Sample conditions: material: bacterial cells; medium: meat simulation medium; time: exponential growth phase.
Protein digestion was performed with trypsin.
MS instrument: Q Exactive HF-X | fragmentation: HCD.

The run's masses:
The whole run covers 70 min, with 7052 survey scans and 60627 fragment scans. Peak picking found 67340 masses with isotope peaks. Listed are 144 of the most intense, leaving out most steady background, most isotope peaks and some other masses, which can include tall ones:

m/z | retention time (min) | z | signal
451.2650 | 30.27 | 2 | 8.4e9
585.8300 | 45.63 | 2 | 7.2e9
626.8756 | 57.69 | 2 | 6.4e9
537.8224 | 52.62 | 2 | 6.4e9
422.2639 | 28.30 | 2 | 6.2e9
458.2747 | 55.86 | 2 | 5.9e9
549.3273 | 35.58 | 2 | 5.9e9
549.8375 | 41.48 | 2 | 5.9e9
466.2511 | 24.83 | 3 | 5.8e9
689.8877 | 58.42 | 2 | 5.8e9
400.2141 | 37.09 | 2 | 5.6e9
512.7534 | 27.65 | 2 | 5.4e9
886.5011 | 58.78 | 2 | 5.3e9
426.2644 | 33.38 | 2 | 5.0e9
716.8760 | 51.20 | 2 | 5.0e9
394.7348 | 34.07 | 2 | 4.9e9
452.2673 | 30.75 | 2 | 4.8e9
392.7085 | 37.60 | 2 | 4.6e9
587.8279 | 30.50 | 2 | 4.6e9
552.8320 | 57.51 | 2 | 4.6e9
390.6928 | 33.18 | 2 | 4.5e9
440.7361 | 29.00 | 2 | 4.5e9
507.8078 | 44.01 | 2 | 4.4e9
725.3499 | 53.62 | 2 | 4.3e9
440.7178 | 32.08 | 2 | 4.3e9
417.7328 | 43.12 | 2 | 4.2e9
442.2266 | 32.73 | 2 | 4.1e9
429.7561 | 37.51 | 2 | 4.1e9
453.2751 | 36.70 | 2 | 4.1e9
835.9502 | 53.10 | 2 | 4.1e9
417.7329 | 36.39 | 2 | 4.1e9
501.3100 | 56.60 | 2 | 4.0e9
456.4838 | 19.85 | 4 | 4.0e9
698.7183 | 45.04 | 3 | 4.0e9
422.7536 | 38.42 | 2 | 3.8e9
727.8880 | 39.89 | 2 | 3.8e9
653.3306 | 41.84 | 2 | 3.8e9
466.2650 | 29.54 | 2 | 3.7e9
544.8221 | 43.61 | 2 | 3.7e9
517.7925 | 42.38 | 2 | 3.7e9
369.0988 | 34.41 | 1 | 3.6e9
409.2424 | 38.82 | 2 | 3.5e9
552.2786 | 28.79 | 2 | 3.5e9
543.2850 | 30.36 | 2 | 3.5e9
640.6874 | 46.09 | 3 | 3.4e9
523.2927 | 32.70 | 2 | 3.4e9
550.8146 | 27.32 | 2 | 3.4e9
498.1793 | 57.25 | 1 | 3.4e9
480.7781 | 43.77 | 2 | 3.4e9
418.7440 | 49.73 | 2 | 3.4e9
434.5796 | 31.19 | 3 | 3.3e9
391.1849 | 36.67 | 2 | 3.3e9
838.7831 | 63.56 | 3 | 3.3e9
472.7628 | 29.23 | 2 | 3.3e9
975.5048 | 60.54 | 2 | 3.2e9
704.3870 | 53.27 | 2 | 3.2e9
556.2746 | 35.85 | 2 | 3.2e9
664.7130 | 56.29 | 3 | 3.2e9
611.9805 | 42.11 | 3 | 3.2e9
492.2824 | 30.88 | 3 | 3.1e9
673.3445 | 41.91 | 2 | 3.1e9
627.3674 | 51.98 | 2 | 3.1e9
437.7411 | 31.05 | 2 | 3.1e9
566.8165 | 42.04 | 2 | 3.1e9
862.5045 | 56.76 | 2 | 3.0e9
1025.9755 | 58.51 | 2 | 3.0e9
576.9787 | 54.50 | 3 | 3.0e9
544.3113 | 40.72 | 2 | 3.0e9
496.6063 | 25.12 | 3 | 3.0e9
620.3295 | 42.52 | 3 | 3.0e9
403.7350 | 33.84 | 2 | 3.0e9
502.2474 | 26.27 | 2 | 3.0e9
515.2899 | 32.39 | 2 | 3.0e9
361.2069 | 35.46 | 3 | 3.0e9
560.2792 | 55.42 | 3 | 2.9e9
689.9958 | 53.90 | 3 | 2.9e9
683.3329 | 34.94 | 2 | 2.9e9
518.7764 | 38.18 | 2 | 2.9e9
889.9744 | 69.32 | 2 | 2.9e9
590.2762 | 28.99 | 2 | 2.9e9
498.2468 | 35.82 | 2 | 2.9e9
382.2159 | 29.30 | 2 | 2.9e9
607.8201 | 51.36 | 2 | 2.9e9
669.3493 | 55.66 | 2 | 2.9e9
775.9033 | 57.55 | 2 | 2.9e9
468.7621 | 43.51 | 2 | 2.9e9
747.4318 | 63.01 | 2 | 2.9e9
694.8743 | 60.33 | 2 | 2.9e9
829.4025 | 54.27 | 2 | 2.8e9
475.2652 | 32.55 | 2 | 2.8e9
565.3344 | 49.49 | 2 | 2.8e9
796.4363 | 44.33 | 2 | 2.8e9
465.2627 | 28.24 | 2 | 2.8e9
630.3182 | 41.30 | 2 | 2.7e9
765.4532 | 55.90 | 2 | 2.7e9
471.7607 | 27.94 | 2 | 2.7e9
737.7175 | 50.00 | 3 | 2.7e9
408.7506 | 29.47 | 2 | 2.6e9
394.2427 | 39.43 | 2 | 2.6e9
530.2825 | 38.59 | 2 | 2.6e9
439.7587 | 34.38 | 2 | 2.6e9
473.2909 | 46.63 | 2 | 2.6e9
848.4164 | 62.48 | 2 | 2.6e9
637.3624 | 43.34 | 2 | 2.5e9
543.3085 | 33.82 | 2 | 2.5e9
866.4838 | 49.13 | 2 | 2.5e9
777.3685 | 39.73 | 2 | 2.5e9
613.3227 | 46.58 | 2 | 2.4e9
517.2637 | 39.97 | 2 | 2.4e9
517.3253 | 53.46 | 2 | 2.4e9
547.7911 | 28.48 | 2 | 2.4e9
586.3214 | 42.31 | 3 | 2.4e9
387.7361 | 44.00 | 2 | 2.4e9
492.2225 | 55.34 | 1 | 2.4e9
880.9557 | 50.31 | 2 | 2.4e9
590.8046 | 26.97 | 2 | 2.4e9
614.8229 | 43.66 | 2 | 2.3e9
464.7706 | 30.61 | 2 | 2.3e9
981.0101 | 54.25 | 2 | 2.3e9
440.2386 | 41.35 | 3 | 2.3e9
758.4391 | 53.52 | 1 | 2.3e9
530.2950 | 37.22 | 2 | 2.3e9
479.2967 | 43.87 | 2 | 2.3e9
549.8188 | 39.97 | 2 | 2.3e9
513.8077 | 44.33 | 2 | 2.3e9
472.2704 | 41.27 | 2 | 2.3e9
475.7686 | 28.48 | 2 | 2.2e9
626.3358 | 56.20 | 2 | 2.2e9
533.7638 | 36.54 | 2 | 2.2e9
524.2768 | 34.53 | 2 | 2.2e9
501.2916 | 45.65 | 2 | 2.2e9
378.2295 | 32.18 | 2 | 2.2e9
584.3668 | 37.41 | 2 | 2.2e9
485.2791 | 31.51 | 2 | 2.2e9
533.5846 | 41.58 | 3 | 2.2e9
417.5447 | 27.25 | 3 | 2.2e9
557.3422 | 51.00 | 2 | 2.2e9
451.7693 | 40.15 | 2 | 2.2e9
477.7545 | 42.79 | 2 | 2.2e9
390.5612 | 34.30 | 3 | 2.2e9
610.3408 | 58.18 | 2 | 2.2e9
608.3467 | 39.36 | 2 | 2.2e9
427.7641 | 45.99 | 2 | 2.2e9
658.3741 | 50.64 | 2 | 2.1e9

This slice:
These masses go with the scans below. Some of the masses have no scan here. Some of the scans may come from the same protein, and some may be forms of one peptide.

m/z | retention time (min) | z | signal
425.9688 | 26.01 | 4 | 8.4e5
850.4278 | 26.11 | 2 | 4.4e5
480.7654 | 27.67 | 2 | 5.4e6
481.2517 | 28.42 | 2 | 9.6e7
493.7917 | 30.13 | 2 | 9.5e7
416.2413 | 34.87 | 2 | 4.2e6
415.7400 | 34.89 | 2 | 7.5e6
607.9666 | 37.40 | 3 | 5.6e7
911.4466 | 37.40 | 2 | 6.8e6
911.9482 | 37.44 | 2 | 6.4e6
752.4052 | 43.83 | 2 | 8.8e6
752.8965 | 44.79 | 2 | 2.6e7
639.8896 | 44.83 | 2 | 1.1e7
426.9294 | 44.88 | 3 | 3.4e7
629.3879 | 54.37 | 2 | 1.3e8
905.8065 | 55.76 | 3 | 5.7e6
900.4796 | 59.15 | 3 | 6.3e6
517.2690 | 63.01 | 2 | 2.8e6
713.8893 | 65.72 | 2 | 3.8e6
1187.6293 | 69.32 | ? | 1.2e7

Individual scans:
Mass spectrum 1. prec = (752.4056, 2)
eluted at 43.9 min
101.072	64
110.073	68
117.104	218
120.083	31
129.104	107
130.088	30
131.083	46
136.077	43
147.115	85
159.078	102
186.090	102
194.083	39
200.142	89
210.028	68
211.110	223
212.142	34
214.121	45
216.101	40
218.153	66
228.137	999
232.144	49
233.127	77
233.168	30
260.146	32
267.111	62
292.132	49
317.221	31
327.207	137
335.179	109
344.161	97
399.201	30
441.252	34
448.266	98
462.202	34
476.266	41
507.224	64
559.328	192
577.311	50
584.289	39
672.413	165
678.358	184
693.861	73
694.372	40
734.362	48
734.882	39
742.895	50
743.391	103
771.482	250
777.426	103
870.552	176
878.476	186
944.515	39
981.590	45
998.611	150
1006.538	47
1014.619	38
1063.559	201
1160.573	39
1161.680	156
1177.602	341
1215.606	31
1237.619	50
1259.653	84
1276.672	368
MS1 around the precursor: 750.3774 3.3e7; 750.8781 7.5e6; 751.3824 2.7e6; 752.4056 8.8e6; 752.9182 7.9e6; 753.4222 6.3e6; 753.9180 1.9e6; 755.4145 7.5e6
Hits:
1. VQVNGQTVTELGMK	99%
Protein: Pseudouridine synthase (KII88_07675, A0AB35G0T3)
Ions assigned: 101.072 -> imm Q; 129.104 -> y1-H2O; 130.088 -> y1-NH3; 147.115 -> y1; 186.090 -> internal GQ; 200.142 -> a2; 211.110 -> b2-NH3; 214.121 -> internal VN; 228.137 -> b2; 260.146 -> y2-H2O; 327.207 -> b3; 335.179 -> y3; 399.201 -> internal QVNG; 441.252 -> b4; 448.266 -> y4; 577.311 -> y5; 678.358 -> y6; 693.861 -> y13-H2O^2+; 777.426 -> y7; 878.476 -> y8; 1006.538 -> y9; 1063.559 -> y10; 1160.573 -> y11-NH3; 1177.602 -> y11; 1259.653 -> y12-NH3; 1276.672 -> y12
Probable co-eluting peptide: SAGQYQVVIGNAVAK, 2+, precursor 752.92. Ions: 159.078 -> b2; 216.101 -> b3; 218.153 -> y2; 317.221 -> y3; 344.161 -> b4; 507.224 -> b5; 559.328 -> y6; 672.413 -> y7; 771.482 -> y8; 870.552 -> y9; 998.611 -> y10; 1161.680 -> y11

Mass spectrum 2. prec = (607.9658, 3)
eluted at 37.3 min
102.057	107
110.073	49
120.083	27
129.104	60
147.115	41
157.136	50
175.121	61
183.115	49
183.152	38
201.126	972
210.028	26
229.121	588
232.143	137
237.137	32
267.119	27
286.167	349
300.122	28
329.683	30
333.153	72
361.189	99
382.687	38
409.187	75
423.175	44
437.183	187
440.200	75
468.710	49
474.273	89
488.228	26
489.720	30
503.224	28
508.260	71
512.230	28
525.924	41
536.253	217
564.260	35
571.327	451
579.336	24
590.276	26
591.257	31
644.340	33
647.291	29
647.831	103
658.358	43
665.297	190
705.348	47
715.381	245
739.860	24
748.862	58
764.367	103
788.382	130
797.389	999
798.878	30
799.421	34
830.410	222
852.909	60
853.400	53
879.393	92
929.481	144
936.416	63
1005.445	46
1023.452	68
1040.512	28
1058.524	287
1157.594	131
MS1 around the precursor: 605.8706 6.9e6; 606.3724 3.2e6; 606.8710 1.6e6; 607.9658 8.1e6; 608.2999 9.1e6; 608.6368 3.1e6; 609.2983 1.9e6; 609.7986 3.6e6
Hits:
1. VEPSDHVEVDGSPIEGR	99%
Protein: Pseudouridine synthase (KII88_07675, A0AB35G0T3)
Ions assigned: 102.057 -> imm E; 110.073 -> imm H; 175.121 -> y1; 201.126 -> a2; 229.121 -> b2; 232.143 -> y2; 237.137 -> internal HV; 286.167 -> y5^2+; 300.122 -> internal PSD; 329.683 -> y6^2+; 333.153 -> b6^2+; 361.189 -> y3; 382.687 -> b7^2+; 437.183 -> internal PSDH; 474.273 -> y4; 536.253 -> internal PSDHV; 571.327 -> y5; 647.291 -> b6-H2O; 647.831 -> y12^2+; 658.358 -> y6; 665.297 -> b6; 705.348 -> y13^2+; 715.381 -> y7; 739.860 -> y14-H2O^2+; 748.862 -> y14^2+; 764.367 -> b7; 788.382 -> y15-H2O^2+; 797.389 -> y15^2+; 830.410 -> y8; 852.909 -> y16-H2O^2+; 853.400 -> y16-NH3^2+; 929.481 -> y9; 1040.512 -> y10-H2O; 1058.524 -> y10; 1157.594 -> y11

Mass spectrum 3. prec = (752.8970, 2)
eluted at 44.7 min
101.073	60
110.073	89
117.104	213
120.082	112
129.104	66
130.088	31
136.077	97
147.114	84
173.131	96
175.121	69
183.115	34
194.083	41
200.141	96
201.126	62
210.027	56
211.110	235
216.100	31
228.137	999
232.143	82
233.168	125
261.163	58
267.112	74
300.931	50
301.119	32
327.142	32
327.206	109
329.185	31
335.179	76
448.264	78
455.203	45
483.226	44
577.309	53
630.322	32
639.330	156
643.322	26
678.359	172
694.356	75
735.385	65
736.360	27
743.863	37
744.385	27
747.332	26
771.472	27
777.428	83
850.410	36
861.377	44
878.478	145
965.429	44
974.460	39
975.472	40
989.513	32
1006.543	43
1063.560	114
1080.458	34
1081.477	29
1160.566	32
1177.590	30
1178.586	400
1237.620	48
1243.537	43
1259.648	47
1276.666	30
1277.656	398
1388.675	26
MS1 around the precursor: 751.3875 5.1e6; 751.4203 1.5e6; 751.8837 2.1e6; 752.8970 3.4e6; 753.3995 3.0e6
Compared with scan 1, this peptide measures about 0.98 Da heavier. Shared peaks include that scan's y3, y4, y5, y6, y7, y8, y9 and y10. Moved by the same mass: that scan's y11 to 1178.586, y12 to 1277.656.
Hits:
1. VQVN(+0.98)GQTVTELGMK	99%
Protein: Pseudouridine synthase (KII88_07675, A0AB35G0T3)
Ions assigned: 101.073 -> imm Q; 129.104 -> y1-H2O; 130.088 -> y1-NH3; 147.114 -> y1; 173.131 -> internal TV-CO; 183.115 -> internal TV-H2O; 200.141 -> a2; 201.126 -> internal TV; 211.110 -> b2-NH3; 228.137 -> b2; 301.119 -> internal N(+0.98)GQ; 327.206 -> b3; 329.185 -> internal QTV; 335.179 -> y3; 448.264 -> y4; 577.309 -> y5; 630.322 -> y12-H2O^2+; 639.330 -> y12^2+; 678.359 -> y6; 694.356 -> y13-H2O^2+; 744.385 -> p-NH3^2+; 777.428 -> y7; 878.478 -> y8; 989.513 -> y9-NH3; 1006.543 -> y9; 1063.560 -> y10; 1160.566 -> y11-H2O; 1178.586 -> y11; 1259.648 -> y12-H2O; 1277.656 -> y12

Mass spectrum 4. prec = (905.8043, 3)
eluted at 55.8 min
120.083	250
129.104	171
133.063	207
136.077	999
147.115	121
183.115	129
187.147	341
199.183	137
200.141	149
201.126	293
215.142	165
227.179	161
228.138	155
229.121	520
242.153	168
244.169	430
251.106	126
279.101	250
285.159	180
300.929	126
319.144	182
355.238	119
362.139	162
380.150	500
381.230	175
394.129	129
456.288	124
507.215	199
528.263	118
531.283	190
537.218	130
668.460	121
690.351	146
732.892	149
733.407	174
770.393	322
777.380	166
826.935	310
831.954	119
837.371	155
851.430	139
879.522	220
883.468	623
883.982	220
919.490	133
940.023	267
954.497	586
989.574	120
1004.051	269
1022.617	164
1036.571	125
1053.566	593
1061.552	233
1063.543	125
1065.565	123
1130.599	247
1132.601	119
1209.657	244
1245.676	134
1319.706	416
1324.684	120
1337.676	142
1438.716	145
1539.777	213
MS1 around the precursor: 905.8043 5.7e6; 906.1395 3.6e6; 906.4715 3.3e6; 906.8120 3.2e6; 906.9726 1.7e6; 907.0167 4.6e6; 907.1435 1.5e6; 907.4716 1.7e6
Hits:
1. LDYDTTGALLLTNDGVVANQLM(+15.99)HPK	99%
Protein: Pseudouridine synthase (KII88_07675, A0AB35G0T3)
Ions assigned: 129.104 -> y1-H2O; 136.077 -> imm Y; 147.115 -> y1; 187.147 -> internal LT-CO; 199.183 -> internal LL-CO; 201.126 -> a2; 215.142 -> internal LT; 227.179 -> internal LL; 229.121 -> b2; 242.153 -> internal QL; 244.169 -> y2; 251.106 -> internal DY-CO; 279.101 -> internal DY; 285.159 -> internal VAN; 355.238 -> internal GALL; 362.139 -> internal YDT-H2O; 380.150 -> internal YDT; 381.230 -> y3; 394.129 -> internal DYD; 507.215 -> b4; 528.263 -> y4; 770.393 -> y14^2+; 826.935 -> y15^2+; 837.371 -> b8; 940.023 -> y17^2+; 954.497 -> y8; 1004.051 -> y19^2+; 1053.566 -> y9; 1063.543 -> b10; 1209.657 -> y11; 1324.684 -> y12; 1438.716 -> y13; 1539.777 -> y14

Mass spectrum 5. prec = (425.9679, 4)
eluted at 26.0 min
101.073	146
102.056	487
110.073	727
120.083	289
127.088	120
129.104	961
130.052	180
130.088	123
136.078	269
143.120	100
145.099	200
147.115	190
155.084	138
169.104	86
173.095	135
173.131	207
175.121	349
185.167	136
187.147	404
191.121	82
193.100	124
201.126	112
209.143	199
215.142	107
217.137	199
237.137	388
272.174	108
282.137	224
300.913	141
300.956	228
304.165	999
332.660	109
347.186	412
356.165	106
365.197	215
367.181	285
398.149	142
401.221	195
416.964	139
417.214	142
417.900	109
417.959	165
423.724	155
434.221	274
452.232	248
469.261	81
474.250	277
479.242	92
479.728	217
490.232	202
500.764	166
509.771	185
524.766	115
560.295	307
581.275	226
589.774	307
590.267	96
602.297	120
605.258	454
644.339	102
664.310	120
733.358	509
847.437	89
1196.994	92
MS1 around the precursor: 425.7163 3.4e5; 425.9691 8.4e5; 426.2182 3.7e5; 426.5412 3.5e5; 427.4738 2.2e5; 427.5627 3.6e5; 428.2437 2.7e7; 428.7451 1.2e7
Hits:
1. HVQSETATIKDADER selected as M+1	99%
Protein: GTP-binding protein (C122C_1043, A0A9Q3XT11)
Ions assigned: 101.073 -> imm Q; 102.056 -> imm E; 110.073 -> imm H; 145.099 -> internal TA-CO; 155.084 -> internal TA-H2O; 173.095 -> internal TA; 175.121 -> y1; 187.147 -> internal TI-CO; 209.143 -> a2; 215.142 -> internal TI; 237.137 -> b2; 282.137 -> b5-H2O^2+; 304.165 -> y2; 332.660 -> b6-H2O^2+; 347.186 -> b3-H2O; 365.197 -> b3; 367.181 -> y6^2+; 423.724 -> y7^2+; 434.221 -> b4-H2O; 452.232 -> b4; 474.250 -> y8^2+; 490.232 -> y4; 500.764 -> y9-H2O^2+; 509.771 -> y9^2+; 560.295 -> y10^2+; 581.275 -> b5; 605.258 -> y5; 664.310 -> b6-H2O; 733.358 -> y6

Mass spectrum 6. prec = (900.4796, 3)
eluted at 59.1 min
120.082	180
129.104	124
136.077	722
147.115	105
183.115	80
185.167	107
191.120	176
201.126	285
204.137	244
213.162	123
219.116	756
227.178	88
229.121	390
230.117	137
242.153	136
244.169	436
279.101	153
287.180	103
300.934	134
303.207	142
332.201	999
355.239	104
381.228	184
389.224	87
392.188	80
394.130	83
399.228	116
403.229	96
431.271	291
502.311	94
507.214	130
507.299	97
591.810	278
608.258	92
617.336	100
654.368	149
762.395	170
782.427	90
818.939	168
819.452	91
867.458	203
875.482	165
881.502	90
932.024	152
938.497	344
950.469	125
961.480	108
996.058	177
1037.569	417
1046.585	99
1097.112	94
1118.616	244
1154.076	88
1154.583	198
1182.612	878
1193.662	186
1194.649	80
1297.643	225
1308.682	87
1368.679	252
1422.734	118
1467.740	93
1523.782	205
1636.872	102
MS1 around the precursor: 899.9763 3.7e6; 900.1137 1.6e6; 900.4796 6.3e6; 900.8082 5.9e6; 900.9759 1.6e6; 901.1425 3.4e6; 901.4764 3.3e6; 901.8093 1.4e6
Compared with scan 4, the neutral mass is about 15.97 Da lighter. Recurring here: that scan's b2, b4, y1, y2 and y3. Moved by the same mass: scan 4's y9 to 1037.569, y11 to 1193.662, y12 to 1308.682, y13 to 1422.734, y14 to 1523.782.
Hits:
1. LDYDTTGALLLTNDGVVANQLMHPK	90%
Protein: Pseudouridine synthase (KII88_07675, A0AB35G0T3)
Ions assigned: 129.104 -> y1-H2O; 136.077 -> imm Y; 147.115 -> y1; 191.120 -> y3^2+; 201.126 -> a2; 227.178 -> internal LL; 229.121 -> b2; 230.117 -> internal TGA; 242.153 -> internal QL; 244.169 -> y2; 279.101 -> internal DY; 355.239 -> internal GALL; 381.228 -> y3; 392.188 -> b3; 394.130 -> internal DYD; 507.214 -> b4; 608.258 -> b5; 762.395 -> y14^2+; 818.939 -> y15^2+; 867.458 -> y7; 875.482 -> y16^2+; 932.024 -> y17^2+; 938.497 -> y8; 996.058 -> y19^2+; 1037.569 -> y9; 1046.585 -> y20^2+; 1097.112 -> y21^2+; 1193.662 -> y11; 1308.682 -> y12; 1422.734 -> y13; 1523.782 -> y14; 1636.872 -> y15
Probable co-eluting peptide: AFIVADPGM(+15.99)VQFGFVGK, 2+, precursor 899.97. Ions: 204.137 -> y2; 219.116 -> b2; 303.207 -> y3; 332.201 -> b3; 431.271 -> b4; 502.311 -> b5; 507.299 -> y5; 617.336 -> b6; 654.368 -> y6; 782.427 -> y7; 881.502 -> y8; 1182.612 -> y11; 1297.643 -> y12; 1368.679 -> y13; 1467.740 -> y14

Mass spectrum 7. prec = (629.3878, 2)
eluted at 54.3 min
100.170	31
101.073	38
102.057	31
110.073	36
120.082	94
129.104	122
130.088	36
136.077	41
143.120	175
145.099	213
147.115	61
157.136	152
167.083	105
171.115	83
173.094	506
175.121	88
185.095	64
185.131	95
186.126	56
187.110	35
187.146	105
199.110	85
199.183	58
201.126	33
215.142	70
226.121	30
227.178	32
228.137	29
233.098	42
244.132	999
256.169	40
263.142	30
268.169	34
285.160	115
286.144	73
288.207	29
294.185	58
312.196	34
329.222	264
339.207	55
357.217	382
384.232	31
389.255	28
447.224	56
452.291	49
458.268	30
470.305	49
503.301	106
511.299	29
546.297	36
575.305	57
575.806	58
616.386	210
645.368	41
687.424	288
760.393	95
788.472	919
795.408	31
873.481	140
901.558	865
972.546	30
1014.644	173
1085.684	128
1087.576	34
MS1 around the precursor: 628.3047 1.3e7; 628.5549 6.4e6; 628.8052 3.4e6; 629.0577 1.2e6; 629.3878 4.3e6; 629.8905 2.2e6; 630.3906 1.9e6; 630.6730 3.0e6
Hits:
1. TAAIITAINTIR	99%
Protein: GTP-binding protein (C122C_1043, A0A9Q3XT11)
Ions assigned: 145.099 -> a2; 157.136 -> internal AI-CO; 173.094 -> b2; 175.121 -> y1; 185.131 -> internal AI; 187.146 -> internal IT-CO; 199.183 -> internal II-CO; 215.142 -> internal IT; 226.121 -> b3-H2O; 227.178 -> internal II; 228.137 -> internal IN; 244.132 -> b3; 256.169 -> internal AAI; 288.207 -> y2; 329.222 -> a4; 339.207 -> b4-H2O; 357.217 -> b4; 389.255 -> y3; 452.291 -> b5-H2O; 470.305 -> b5; 503.301 -> y4; 616.386 -> y5; 687.424 -> y6; 788.472 -> y7; 901.558 -> y8; 1014.644 -> y9; 1085.684 -> y10
Probable co-eluting peptide: GINVLDVVNADK, 2+, precursor 628.85. Ions: 147.115 -> y1; 171.115 -> b2; 285.160 -> b3; 384.232 -> b4; 447.224 -> y4; 546.297 -> y5; 645.368 -> y6; 760.393 -> y7; 873.481 -> y8; 972.546 -> y9

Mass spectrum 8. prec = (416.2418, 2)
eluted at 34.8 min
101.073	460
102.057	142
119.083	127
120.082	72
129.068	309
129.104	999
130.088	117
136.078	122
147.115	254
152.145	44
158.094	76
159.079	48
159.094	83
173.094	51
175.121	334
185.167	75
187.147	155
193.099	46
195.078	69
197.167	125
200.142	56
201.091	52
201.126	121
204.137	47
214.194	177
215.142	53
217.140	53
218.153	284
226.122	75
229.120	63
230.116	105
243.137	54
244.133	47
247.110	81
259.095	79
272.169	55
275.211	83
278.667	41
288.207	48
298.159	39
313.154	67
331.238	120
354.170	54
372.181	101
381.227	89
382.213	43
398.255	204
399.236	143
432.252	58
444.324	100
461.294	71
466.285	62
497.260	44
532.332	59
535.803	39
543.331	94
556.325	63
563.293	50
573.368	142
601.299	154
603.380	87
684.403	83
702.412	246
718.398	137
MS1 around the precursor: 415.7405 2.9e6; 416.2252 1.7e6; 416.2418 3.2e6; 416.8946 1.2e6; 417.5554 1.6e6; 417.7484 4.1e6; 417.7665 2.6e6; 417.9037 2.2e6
Hits:
1. GAEELIAK selected as M+1	99%
Protein: Pseudouridine synthase (KII88_07675, A0AB35G0T3)
Ions assigned: 101.073 -> a2; 102.057 -> imm E; 129.068 -> b2; 129.104 -> y1-H2O; 130.088 -> y1-NH3; 147.115 -> y1; 200.142 -> y2-H2O; 201.126 -> y2-NH3; 218.153 -> y2; 230.116 -> a3; 331.238 -> y3; 354.170 -> internal EEL-H2O; 372.181 -> internal EEL; 444.324 -> y4; 573.368 -> y5; 684.403 -> y6-H2O; 702.412 -> y6

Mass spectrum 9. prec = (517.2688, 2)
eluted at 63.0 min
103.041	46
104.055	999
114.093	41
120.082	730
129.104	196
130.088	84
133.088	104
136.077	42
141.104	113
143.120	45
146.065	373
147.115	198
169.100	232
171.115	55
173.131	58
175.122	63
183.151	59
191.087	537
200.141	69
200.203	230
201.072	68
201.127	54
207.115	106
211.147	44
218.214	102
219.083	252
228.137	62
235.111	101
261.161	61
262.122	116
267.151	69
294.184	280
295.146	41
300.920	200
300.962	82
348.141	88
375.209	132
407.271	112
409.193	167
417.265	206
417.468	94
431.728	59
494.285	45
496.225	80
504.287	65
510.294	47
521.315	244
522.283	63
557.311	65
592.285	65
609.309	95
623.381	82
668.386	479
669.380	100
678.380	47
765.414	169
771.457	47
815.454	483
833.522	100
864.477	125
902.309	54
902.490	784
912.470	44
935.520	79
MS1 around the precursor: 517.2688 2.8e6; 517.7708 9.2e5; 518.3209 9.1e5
Hits:
1. MSFFNLFK	99%
Protein: GTP-binding protein (C122C_1043, A0A9Q3XT11)
Ions assigned: 104.055 -> imm M; 120.082 -> imm F; 129.104 -> y1-H2O; 130.088 -> y1-NH3; 147.115 -> y1; 191.087 -> a2; 200.141 -> internal NL-CO; 201.072 -> b2-H2O; 207.115 -> internal SF-CO; 219.083 -> b2; 228.137 -> internal NL; 235.111 -> internal SF; 261.161 -> y4^2+; 262.122 -> internal FN; 267.151 -> internal FF-CO; 294.184 -> y2; 295.146 -> internal FF; 348.141 -> b3-H2O; 375.209 -> internal FNL; 407.271 -> y3; 409.193 -> internal FFN; 496.225 -> internal SFFN; 504.287 -> y4-NH3; 521.315 -> y4; 668.386 -> y5; 815.454 -> y6; 902.490 -> y7

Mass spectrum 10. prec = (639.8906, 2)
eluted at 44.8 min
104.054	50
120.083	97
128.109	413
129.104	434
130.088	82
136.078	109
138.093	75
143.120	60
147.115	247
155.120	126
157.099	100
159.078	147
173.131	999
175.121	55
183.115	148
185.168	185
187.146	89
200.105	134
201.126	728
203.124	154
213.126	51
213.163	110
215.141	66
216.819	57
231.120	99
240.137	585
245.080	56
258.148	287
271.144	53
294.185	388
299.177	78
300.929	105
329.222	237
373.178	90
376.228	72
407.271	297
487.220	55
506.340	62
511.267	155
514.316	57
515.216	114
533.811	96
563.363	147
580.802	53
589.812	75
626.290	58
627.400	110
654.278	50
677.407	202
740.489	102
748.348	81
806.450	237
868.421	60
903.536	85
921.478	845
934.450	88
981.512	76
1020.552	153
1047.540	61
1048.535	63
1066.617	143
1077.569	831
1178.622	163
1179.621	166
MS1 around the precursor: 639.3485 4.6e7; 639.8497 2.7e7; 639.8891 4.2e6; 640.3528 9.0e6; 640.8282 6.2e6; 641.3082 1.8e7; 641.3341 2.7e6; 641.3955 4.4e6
Hits:
1. LVYYLLNKPR	90%
Protein: Pseudouridine synthase (KII88_07675, A0AB35G0T3)
Ions assigned: 136.078 -> imm Y; 175.121 -> y1; 185.168 -> a2; 213.163 -> b2; 376.228 -> b3; 514.316 -> y4; 533.811 -> y8^2+; 627.400 -> y5; 740.489 -> y6; 1066.617 -> y8
Probable co-eluting peptide: VTGVDENGVIFK, 2+, precursor 639.35. Ions: 147.115 -> y1; 201.126 -> b2; 258.148 -> b3; 294.185 -> y2; 407.271 -> y3; 506.340 -> y4; 563.363 -> y5; 677.407 -> y6; 806.450 -> y7; 921.478 -> y8; 1020.552 -> y9; 1077.569 -> y10; 1178.622 -> y11

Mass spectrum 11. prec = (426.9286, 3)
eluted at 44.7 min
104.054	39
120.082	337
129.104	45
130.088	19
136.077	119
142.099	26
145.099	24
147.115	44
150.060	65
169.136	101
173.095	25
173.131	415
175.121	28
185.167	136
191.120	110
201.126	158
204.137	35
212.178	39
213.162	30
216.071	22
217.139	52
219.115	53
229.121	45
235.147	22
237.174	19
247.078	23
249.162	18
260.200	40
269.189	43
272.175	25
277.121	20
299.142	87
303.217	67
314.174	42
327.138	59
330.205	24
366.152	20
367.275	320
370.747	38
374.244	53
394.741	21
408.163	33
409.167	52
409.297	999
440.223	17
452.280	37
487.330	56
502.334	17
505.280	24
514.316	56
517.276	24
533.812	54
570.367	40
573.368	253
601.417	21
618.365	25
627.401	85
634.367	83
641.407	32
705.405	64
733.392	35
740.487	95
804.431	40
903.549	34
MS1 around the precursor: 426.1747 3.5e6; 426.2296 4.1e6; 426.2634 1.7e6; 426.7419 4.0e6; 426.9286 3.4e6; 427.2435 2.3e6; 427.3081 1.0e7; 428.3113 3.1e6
The same neutral mass as scan 10, in a different charge state and at about the same time. Recurring here: scan 10's b2, y1, y4, y5, y6 and y8^2+.
Hits:
1. LVYYLLNKPR	99%
Protein: Pseudouridine synthase (KII88_07675, A0AB35G0T3)
Ions assigned: 136.077 -> imm Y; 175.121 -> y1; 185.167 -> a2; 213.162 -> b2; 272.175 -> y2; 370.747 -> y6^2+; 452.280 -> y7^2+; 514.316 -> y4; 533.812 -> y8^2+; 627.401 -> y5; 634.367 -> b5-H2O; 740.487 -> y6; 903.549 -> y7
Probable co-eluting peptide: FAM(+15.99)IGLGK, 2+, precursor 426.74. Ions: 147.115 -> y1; 204.137 -> y2; 219.115 -> b2; 366.152 -> b3; 374.244 -> y4; 487.330 -> y5; 705.405 -> y7

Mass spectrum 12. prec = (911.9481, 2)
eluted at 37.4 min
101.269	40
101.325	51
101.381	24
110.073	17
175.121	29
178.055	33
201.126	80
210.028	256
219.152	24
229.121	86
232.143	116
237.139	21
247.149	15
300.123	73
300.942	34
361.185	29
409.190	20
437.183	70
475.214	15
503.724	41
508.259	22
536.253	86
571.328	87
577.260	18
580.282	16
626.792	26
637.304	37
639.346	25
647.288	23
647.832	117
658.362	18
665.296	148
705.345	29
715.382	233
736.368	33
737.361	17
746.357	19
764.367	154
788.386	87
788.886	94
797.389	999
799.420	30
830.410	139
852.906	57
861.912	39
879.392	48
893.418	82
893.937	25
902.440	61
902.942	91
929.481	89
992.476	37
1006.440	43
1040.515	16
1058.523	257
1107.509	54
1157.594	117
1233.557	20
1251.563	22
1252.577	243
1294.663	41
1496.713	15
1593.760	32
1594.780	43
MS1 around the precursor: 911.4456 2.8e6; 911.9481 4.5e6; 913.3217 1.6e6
Hits:
1. VEPSDHVEVDGSPIEGR selected as M+1	99%
Protein: Pseudouridine synthase (KII88_07675, A0AB35G0T3)
Ions assigned: 110.073 -> imm H; 175.121 -> y1; 201.126 -> a2; 229.121 -> b2; 232.143 -> y2; 237.139 -> internal HV; 300.123 -> internal PSD; 361.185 -> y3; 437.183 -> internal PSDH; 536.253 -> internal PSDHV; 571.328 -> y5; 637.304 -> a6; 647.288 -> b6-H2O; 647.832 -> y12^2+; 658.362 -> y6; 665.296 -> b6; 705.345 -> y13^2+; 715.382 -> y7; 736.368 -> a7; 746.357 -> b7-H2O; 764.367 -> b7; 788.386 -> y15-H2O^2+; 788.886 -> y15-H2O^2+ isotope; 797.389 -> y15^2+; 830.410 -> y8; 852.906 -> y16-H2O^2+; 861.912 -> y16^2+; 893.418 -> b8; 902.440 -> p-H2O^2+; 902.942 -> p-H2O^2+ isotope; 929.481 -> y9; 992.476 -> b9; 1040.515 -> y10-H2O; 1058.523 -> y10; 1107.509 -> b10; 1157.594 -> y11; 1233.557 -> b12-H2O; 1251.563 -> b12; 1252.577 -> b12 isotope; 1294.663 -> y12; 1496.713 -> y14; 1593.760 -> y15

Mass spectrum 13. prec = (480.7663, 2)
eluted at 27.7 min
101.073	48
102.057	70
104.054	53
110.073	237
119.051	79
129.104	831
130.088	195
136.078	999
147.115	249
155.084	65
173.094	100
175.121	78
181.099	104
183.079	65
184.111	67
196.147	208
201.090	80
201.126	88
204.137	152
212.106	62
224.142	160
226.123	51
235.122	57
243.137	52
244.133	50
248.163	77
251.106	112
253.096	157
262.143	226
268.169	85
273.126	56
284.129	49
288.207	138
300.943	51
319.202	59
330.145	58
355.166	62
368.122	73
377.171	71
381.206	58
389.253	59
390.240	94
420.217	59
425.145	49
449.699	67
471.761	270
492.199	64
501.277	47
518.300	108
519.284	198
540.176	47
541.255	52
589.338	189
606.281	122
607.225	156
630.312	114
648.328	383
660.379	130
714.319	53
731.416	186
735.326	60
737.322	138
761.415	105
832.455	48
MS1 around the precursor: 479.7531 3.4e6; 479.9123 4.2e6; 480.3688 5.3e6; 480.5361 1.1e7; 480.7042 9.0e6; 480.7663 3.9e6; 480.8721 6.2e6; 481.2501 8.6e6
Hits:
1. QTAAAETLR	99%
Protein: GTP-binding protein (C122C_1043, A0A9Q3XT11)
Ions assigned: 101.073 -> a1; 102.057 -> imm E; 175.121 -> y1; 212.106 -> b2-H2O; 284.129 -> b3-NH3; 288.207 -> y2; 355.166 -> b4-NH3; 389.253 -> y3; 471.761 -> p-H2O^2+; 501.277 -> y4-NH3; 518.300 -> y4; 589.338 -> y5; 660.379 -> y6; 731.416 -> y7; 832.455 -> y8
Probable co-eluting peptide: EAIEEAATK, 2+, precursor 481.25. Ions: 147.115 -> y1; 201.090 -> b2; 248.163 -> y2; 319.202 -> y3; 390.240 -> y4; 519.284 -> y5; 648.328 -> y6; 761.415 -> y7

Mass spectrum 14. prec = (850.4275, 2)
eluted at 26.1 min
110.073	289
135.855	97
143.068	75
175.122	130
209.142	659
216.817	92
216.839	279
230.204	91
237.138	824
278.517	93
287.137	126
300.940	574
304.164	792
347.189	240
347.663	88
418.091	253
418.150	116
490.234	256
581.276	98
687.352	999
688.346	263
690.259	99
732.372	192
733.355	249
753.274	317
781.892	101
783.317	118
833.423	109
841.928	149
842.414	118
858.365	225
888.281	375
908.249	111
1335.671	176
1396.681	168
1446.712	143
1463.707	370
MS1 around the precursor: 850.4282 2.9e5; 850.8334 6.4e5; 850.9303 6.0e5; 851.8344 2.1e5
Hits:
1. HVQSETATIKDADER	98%
Protein: GTP-binding protein (C122C_1043, A0A9Q3XT11)
Ions assigned: 110.073 -> imm H; 175.122 -> y1; 209.142 -> a2; 237.138 -> b2; 287.137 -> y2-NH3; 304.164 -> y2; 347.189 -> b3-H2O; 490.234 -> y4; 581.276 -> b5; 732.372 -> y13^2+; 733.355 -> y6; 781.892 -> y14^2+; 1335.671 -> y12; 1396.681 -> b13; 1463.707 -> y13

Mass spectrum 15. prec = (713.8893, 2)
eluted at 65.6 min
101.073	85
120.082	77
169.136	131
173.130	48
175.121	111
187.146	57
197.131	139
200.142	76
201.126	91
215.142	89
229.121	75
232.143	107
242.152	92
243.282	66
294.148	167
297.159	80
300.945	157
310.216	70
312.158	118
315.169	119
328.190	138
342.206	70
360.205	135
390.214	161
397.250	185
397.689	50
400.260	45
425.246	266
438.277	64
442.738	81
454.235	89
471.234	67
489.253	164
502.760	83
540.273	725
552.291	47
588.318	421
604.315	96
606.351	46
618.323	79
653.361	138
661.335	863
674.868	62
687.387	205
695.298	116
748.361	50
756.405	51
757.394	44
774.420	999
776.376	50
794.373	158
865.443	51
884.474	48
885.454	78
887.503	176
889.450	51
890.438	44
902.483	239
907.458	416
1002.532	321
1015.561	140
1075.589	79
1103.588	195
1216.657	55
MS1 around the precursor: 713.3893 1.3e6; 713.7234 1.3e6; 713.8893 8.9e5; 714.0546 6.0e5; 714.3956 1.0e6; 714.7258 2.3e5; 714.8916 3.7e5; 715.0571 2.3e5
Hits:
1. (-17.03)-QTVIDLLGDVSQR	99%
Protein: Pseudouridine synthase (KII88_07675, A0AB35G0T3)
Ions assigned: 101.073 -> imm Q; 173.130 -> internal TV-CO; 175.121 -> y1; 201.126 -> internal TV; 229.121 -> internal ID; 294.148 -> b3-H2O; 297.159 -> internal VSQ-H2O; 312.158 -> b3; 315.169 -> internal VSQ; 328.190 -> internal VID; 342.206 -> internal IDL; 390.214 -> y3; 397.250 -> a4; 425.246 -> b4; 540.273 -> b5; 604.315 -> y5; 653.361 -> b6; 661.335 -> y6; 756.405 -> y7-H2O; 757.394 -> y7-NH3; 774.420 -> y7; 887.503 -> y8; 1002.532 -> y9

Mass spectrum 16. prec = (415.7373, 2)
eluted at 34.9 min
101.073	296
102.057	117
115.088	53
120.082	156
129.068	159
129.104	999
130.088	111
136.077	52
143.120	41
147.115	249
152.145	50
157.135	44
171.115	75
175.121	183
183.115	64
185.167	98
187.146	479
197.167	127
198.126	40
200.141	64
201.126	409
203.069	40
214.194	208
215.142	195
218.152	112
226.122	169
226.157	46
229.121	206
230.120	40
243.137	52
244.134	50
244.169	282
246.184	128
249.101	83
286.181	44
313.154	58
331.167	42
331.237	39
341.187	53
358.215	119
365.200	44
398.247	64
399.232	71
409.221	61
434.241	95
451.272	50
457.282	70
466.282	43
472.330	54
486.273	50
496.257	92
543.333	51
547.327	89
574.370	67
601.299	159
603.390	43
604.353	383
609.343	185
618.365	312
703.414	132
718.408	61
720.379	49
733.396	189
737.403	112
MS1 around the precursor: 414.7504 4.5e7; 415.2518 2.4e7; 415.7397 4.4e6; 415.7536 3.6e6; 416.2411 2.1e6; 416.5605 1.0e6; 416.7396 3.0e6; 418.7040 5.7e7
Hits:
1. GAEELIAK	40%
Protein: Pseudouridine synthase (KII88_07675, A0AB35G0T3), if the peptide is right
Ions assigned: 101.073 -> a2; 102.057 -> imm E; 129.068 -> b2; 129.104 -> y1-H2O; 130.088 -> y1-NH3; 147.115 -> y1; 200.141 -> y2-H2O; 201.126 -> y2-NH3; 218.152 -> y2; 331.237 -> y3

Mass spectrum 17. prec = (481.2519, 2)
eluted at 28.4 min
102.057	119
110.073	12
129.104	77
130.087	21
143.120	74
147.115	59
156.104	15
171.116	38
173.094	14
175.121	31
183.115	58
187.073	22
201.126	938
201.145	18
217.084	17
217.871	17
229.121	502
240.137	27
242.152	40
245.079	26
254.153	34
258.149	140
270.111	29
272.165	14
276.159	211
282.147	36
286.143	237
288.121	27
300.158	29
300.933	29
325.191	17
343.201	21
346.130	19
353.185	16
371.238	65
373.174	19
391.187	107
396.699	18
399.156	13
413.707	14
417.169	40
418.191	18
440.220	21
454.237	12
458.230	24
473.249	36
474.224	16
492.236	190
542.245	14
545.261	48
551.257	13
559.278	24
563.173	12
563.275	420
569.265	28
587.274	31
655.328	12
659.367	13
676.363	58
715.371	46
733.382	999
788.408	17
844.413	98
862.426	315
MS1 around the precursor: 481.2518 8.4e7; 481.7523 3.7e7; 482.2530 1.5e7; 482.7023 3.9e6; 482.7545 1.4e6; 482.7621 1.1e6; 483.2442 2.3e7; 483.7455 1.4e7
Hits:
1. VEGIATDEK	99%
Protein: Pseudouridine synthase (KII88_07675, A0AB35G0T3)
Ions assigned: 102.057 -> imm E; 129.104 -> y1-H2O; 130.087 -> y1-NH3; 143.120 -> internal GI-CO; 147.115 -> y1; 171.116 -> internal GI; 173.094 -> internal AT; 187.073 -> internal EG; 201.126 -> a2; 217.084 -> internal TD; 229.121 -> b2; 242.152 -> internal GIA; 245.079 -> internal DE; 258.149 -> a3; 270.111 -> internal ATD-H2O; 276.159 -> y2; 282.147 -> internal EGI-H2O; 286.143 -> b3; 288.121 -> internal ATD; 300.158 -> internal EGI; 343.201 -> internal GIAT; 346.130 -> internal TDE; 373.174 -> y3-H2O; 391.187 -> y3; 417.169 -> internal ATDE; 474.224 -> y4-H2O; 492.236 -> y4; 545.261 -> y5-H2O; 563.275 -> y5; 676.363 -> y6; 715.371 -> y7-H2O; 733.382 -> y7; 844.413 -> y8-H2O; 862.426 -> y8

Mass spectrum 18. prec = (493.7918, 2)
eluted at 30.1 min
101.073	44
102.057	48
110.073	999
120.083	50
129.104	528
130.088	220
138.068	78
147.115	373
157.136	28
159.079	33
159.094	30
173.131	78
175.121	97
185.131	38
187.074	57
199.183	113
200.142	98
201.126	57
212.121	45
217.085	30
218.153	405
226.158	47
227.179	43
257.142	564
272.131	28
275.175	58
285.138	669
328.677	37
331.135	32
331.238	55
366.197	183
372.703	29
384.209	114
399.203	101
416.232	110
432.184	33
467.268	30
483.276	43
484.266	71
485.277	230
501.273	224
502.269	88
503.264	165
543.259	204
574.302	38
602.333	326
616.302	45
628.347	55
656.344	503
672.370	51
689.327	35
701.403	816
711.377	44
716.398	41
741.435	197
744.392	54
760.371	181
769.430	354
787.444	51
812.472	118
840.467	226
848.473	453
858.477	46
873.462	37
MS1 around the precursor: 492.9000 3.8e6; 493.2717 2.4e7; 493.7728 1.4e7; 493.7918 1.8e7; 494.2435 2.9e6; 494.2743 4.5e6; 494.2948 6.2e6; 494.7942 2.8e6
Hits:
1. RGAEELIAK	99%
Protein: Pseudouridine synthase (KII88_07675, A0AB35G0T3)
Ions assigned: 102.057 -> imm E; 129.104 -> y1-H2O; 130.088 -> y1-NH3; 147.115 -> y1; 200.142 -> y2-H2O; 201.126 -> y2-NH3; 218.153 -> y2; 272.131 -> b5^2+; 328.677 -> b6^2+; 331.238 -> y3; 485.277 -> p-NH3^2+; 543.259 -> b5; 628.347 -> a6; 656.344 -> b6; 741.435 -> a7; 769.430 -> b7; 812.472 -> a8; 840.467 -> b8
Probable co-eluting peptide: HFVVSPGSR, 2+, precursor 493.27. Ions: 175.121 -> y1; 285.138 -> b2; 384.209 -> b3; 416.232 -> y4; 483.276 -> b4; 503.264 -> y5; 602.333 -> y6; 701.403 -> y7; 848.473 -> y8

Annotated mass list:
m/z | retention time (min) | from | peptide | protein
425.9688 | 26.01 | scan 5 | HVQSETATIKDADER selected as M+1 | GTP-binding protein (A0A9Q3XT11)
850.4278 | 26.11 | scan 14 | HVQSETATIKDADER | GTP-binding protein (A0A9Q3XT11)
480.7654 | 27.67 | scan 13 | QTAAAETLR | GTP-binding protein (A0A9Q3XT11)
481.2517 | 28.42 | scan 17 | VEGIATDEK | Pseudouridine synthase (A0AB35G0T3)
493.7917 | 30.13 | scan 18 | RGAEELIAK | Pseudouridine synthase (A0AB35G0T3)
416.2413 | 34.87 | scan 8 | GAEELIAK selected as M+1 | Pseudouridine synthase (A0AB35G0T3)
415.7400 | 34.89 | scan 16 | GAEELIAK (only a guess) | Pseudouridine synthase (A0AB35G0T3), if the peptide is right
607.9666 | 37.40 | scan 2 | VEPSDHVEVDGSPIEGR | Pseudouridine synthase (A0AB35G0T3)
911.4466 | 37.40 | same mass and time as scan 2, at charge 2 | VEPSDHVEVDGSPIEGR | Pseudouridine synthase (A0AB35G0T3)
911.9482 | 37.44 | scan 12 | VEPSDHVEVDGSPIEGR selected as M+1 | Pseudouridine synthase (A0AB35G0T3)
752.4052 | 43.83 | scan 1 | VQVNGQTVTELGMK | Pseudouridine synthase (A0AB35G0T3)
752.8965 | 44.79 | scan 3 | VQVN(+0.98)GQTVTELGMK | Pseudouridine synthase (A0AB35G0T3)
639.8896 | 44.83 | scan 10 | LVYYLLNKPR | Pseudouridine synthase (A0AB35G0T3)
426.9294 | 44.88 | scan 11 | LVYYLLNKPR | Pseudouridine synthase (A0AB35G0T3)
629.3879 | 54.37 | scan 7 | TAAIITAINTIR | GTP-binding protein (A0A9Q3XT11)
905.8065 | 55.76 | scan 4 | LDYDTTGALLLTNDGVVANQLM(+15.99)HPK | Pseudouridine synthase (A0AB35G0T3)
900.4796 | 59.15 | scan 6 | LDYDTTGALLLTNDGVVANQLMHPK | Pseudouridine synthase (A0AB35G0T3)
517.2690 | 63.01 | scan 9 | MSFFNLFK | GTP-binding protein (A0A9Q3XT11)
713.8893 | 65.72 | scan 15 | (-17.03)-QTVIDLLGDVSQR | Pseudouridine synthase (A0AB35G0T3)
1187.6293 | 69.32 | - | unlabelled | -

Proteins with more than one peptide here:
- Scans 1, 2, 3, 4, 6, 8, 10, 11, 12, 15, 17 and 18: 8 peptides of Pseudouridine synthase (KII88_07675, A0AB35G0T3). These scans cover residues 21-29, 32-62, 65-74, 87-99, 106-130 and 141-149 of its 249 residues. Scan 16 may belong here too.
- Scans 5, 7, 9, 13 and 14: 4 peptides of GTP-binding protein (C122C_1043, A0A9Q3XT11). These scans cover residues 1-8, 54-62 and 79-105 of its 133 residues.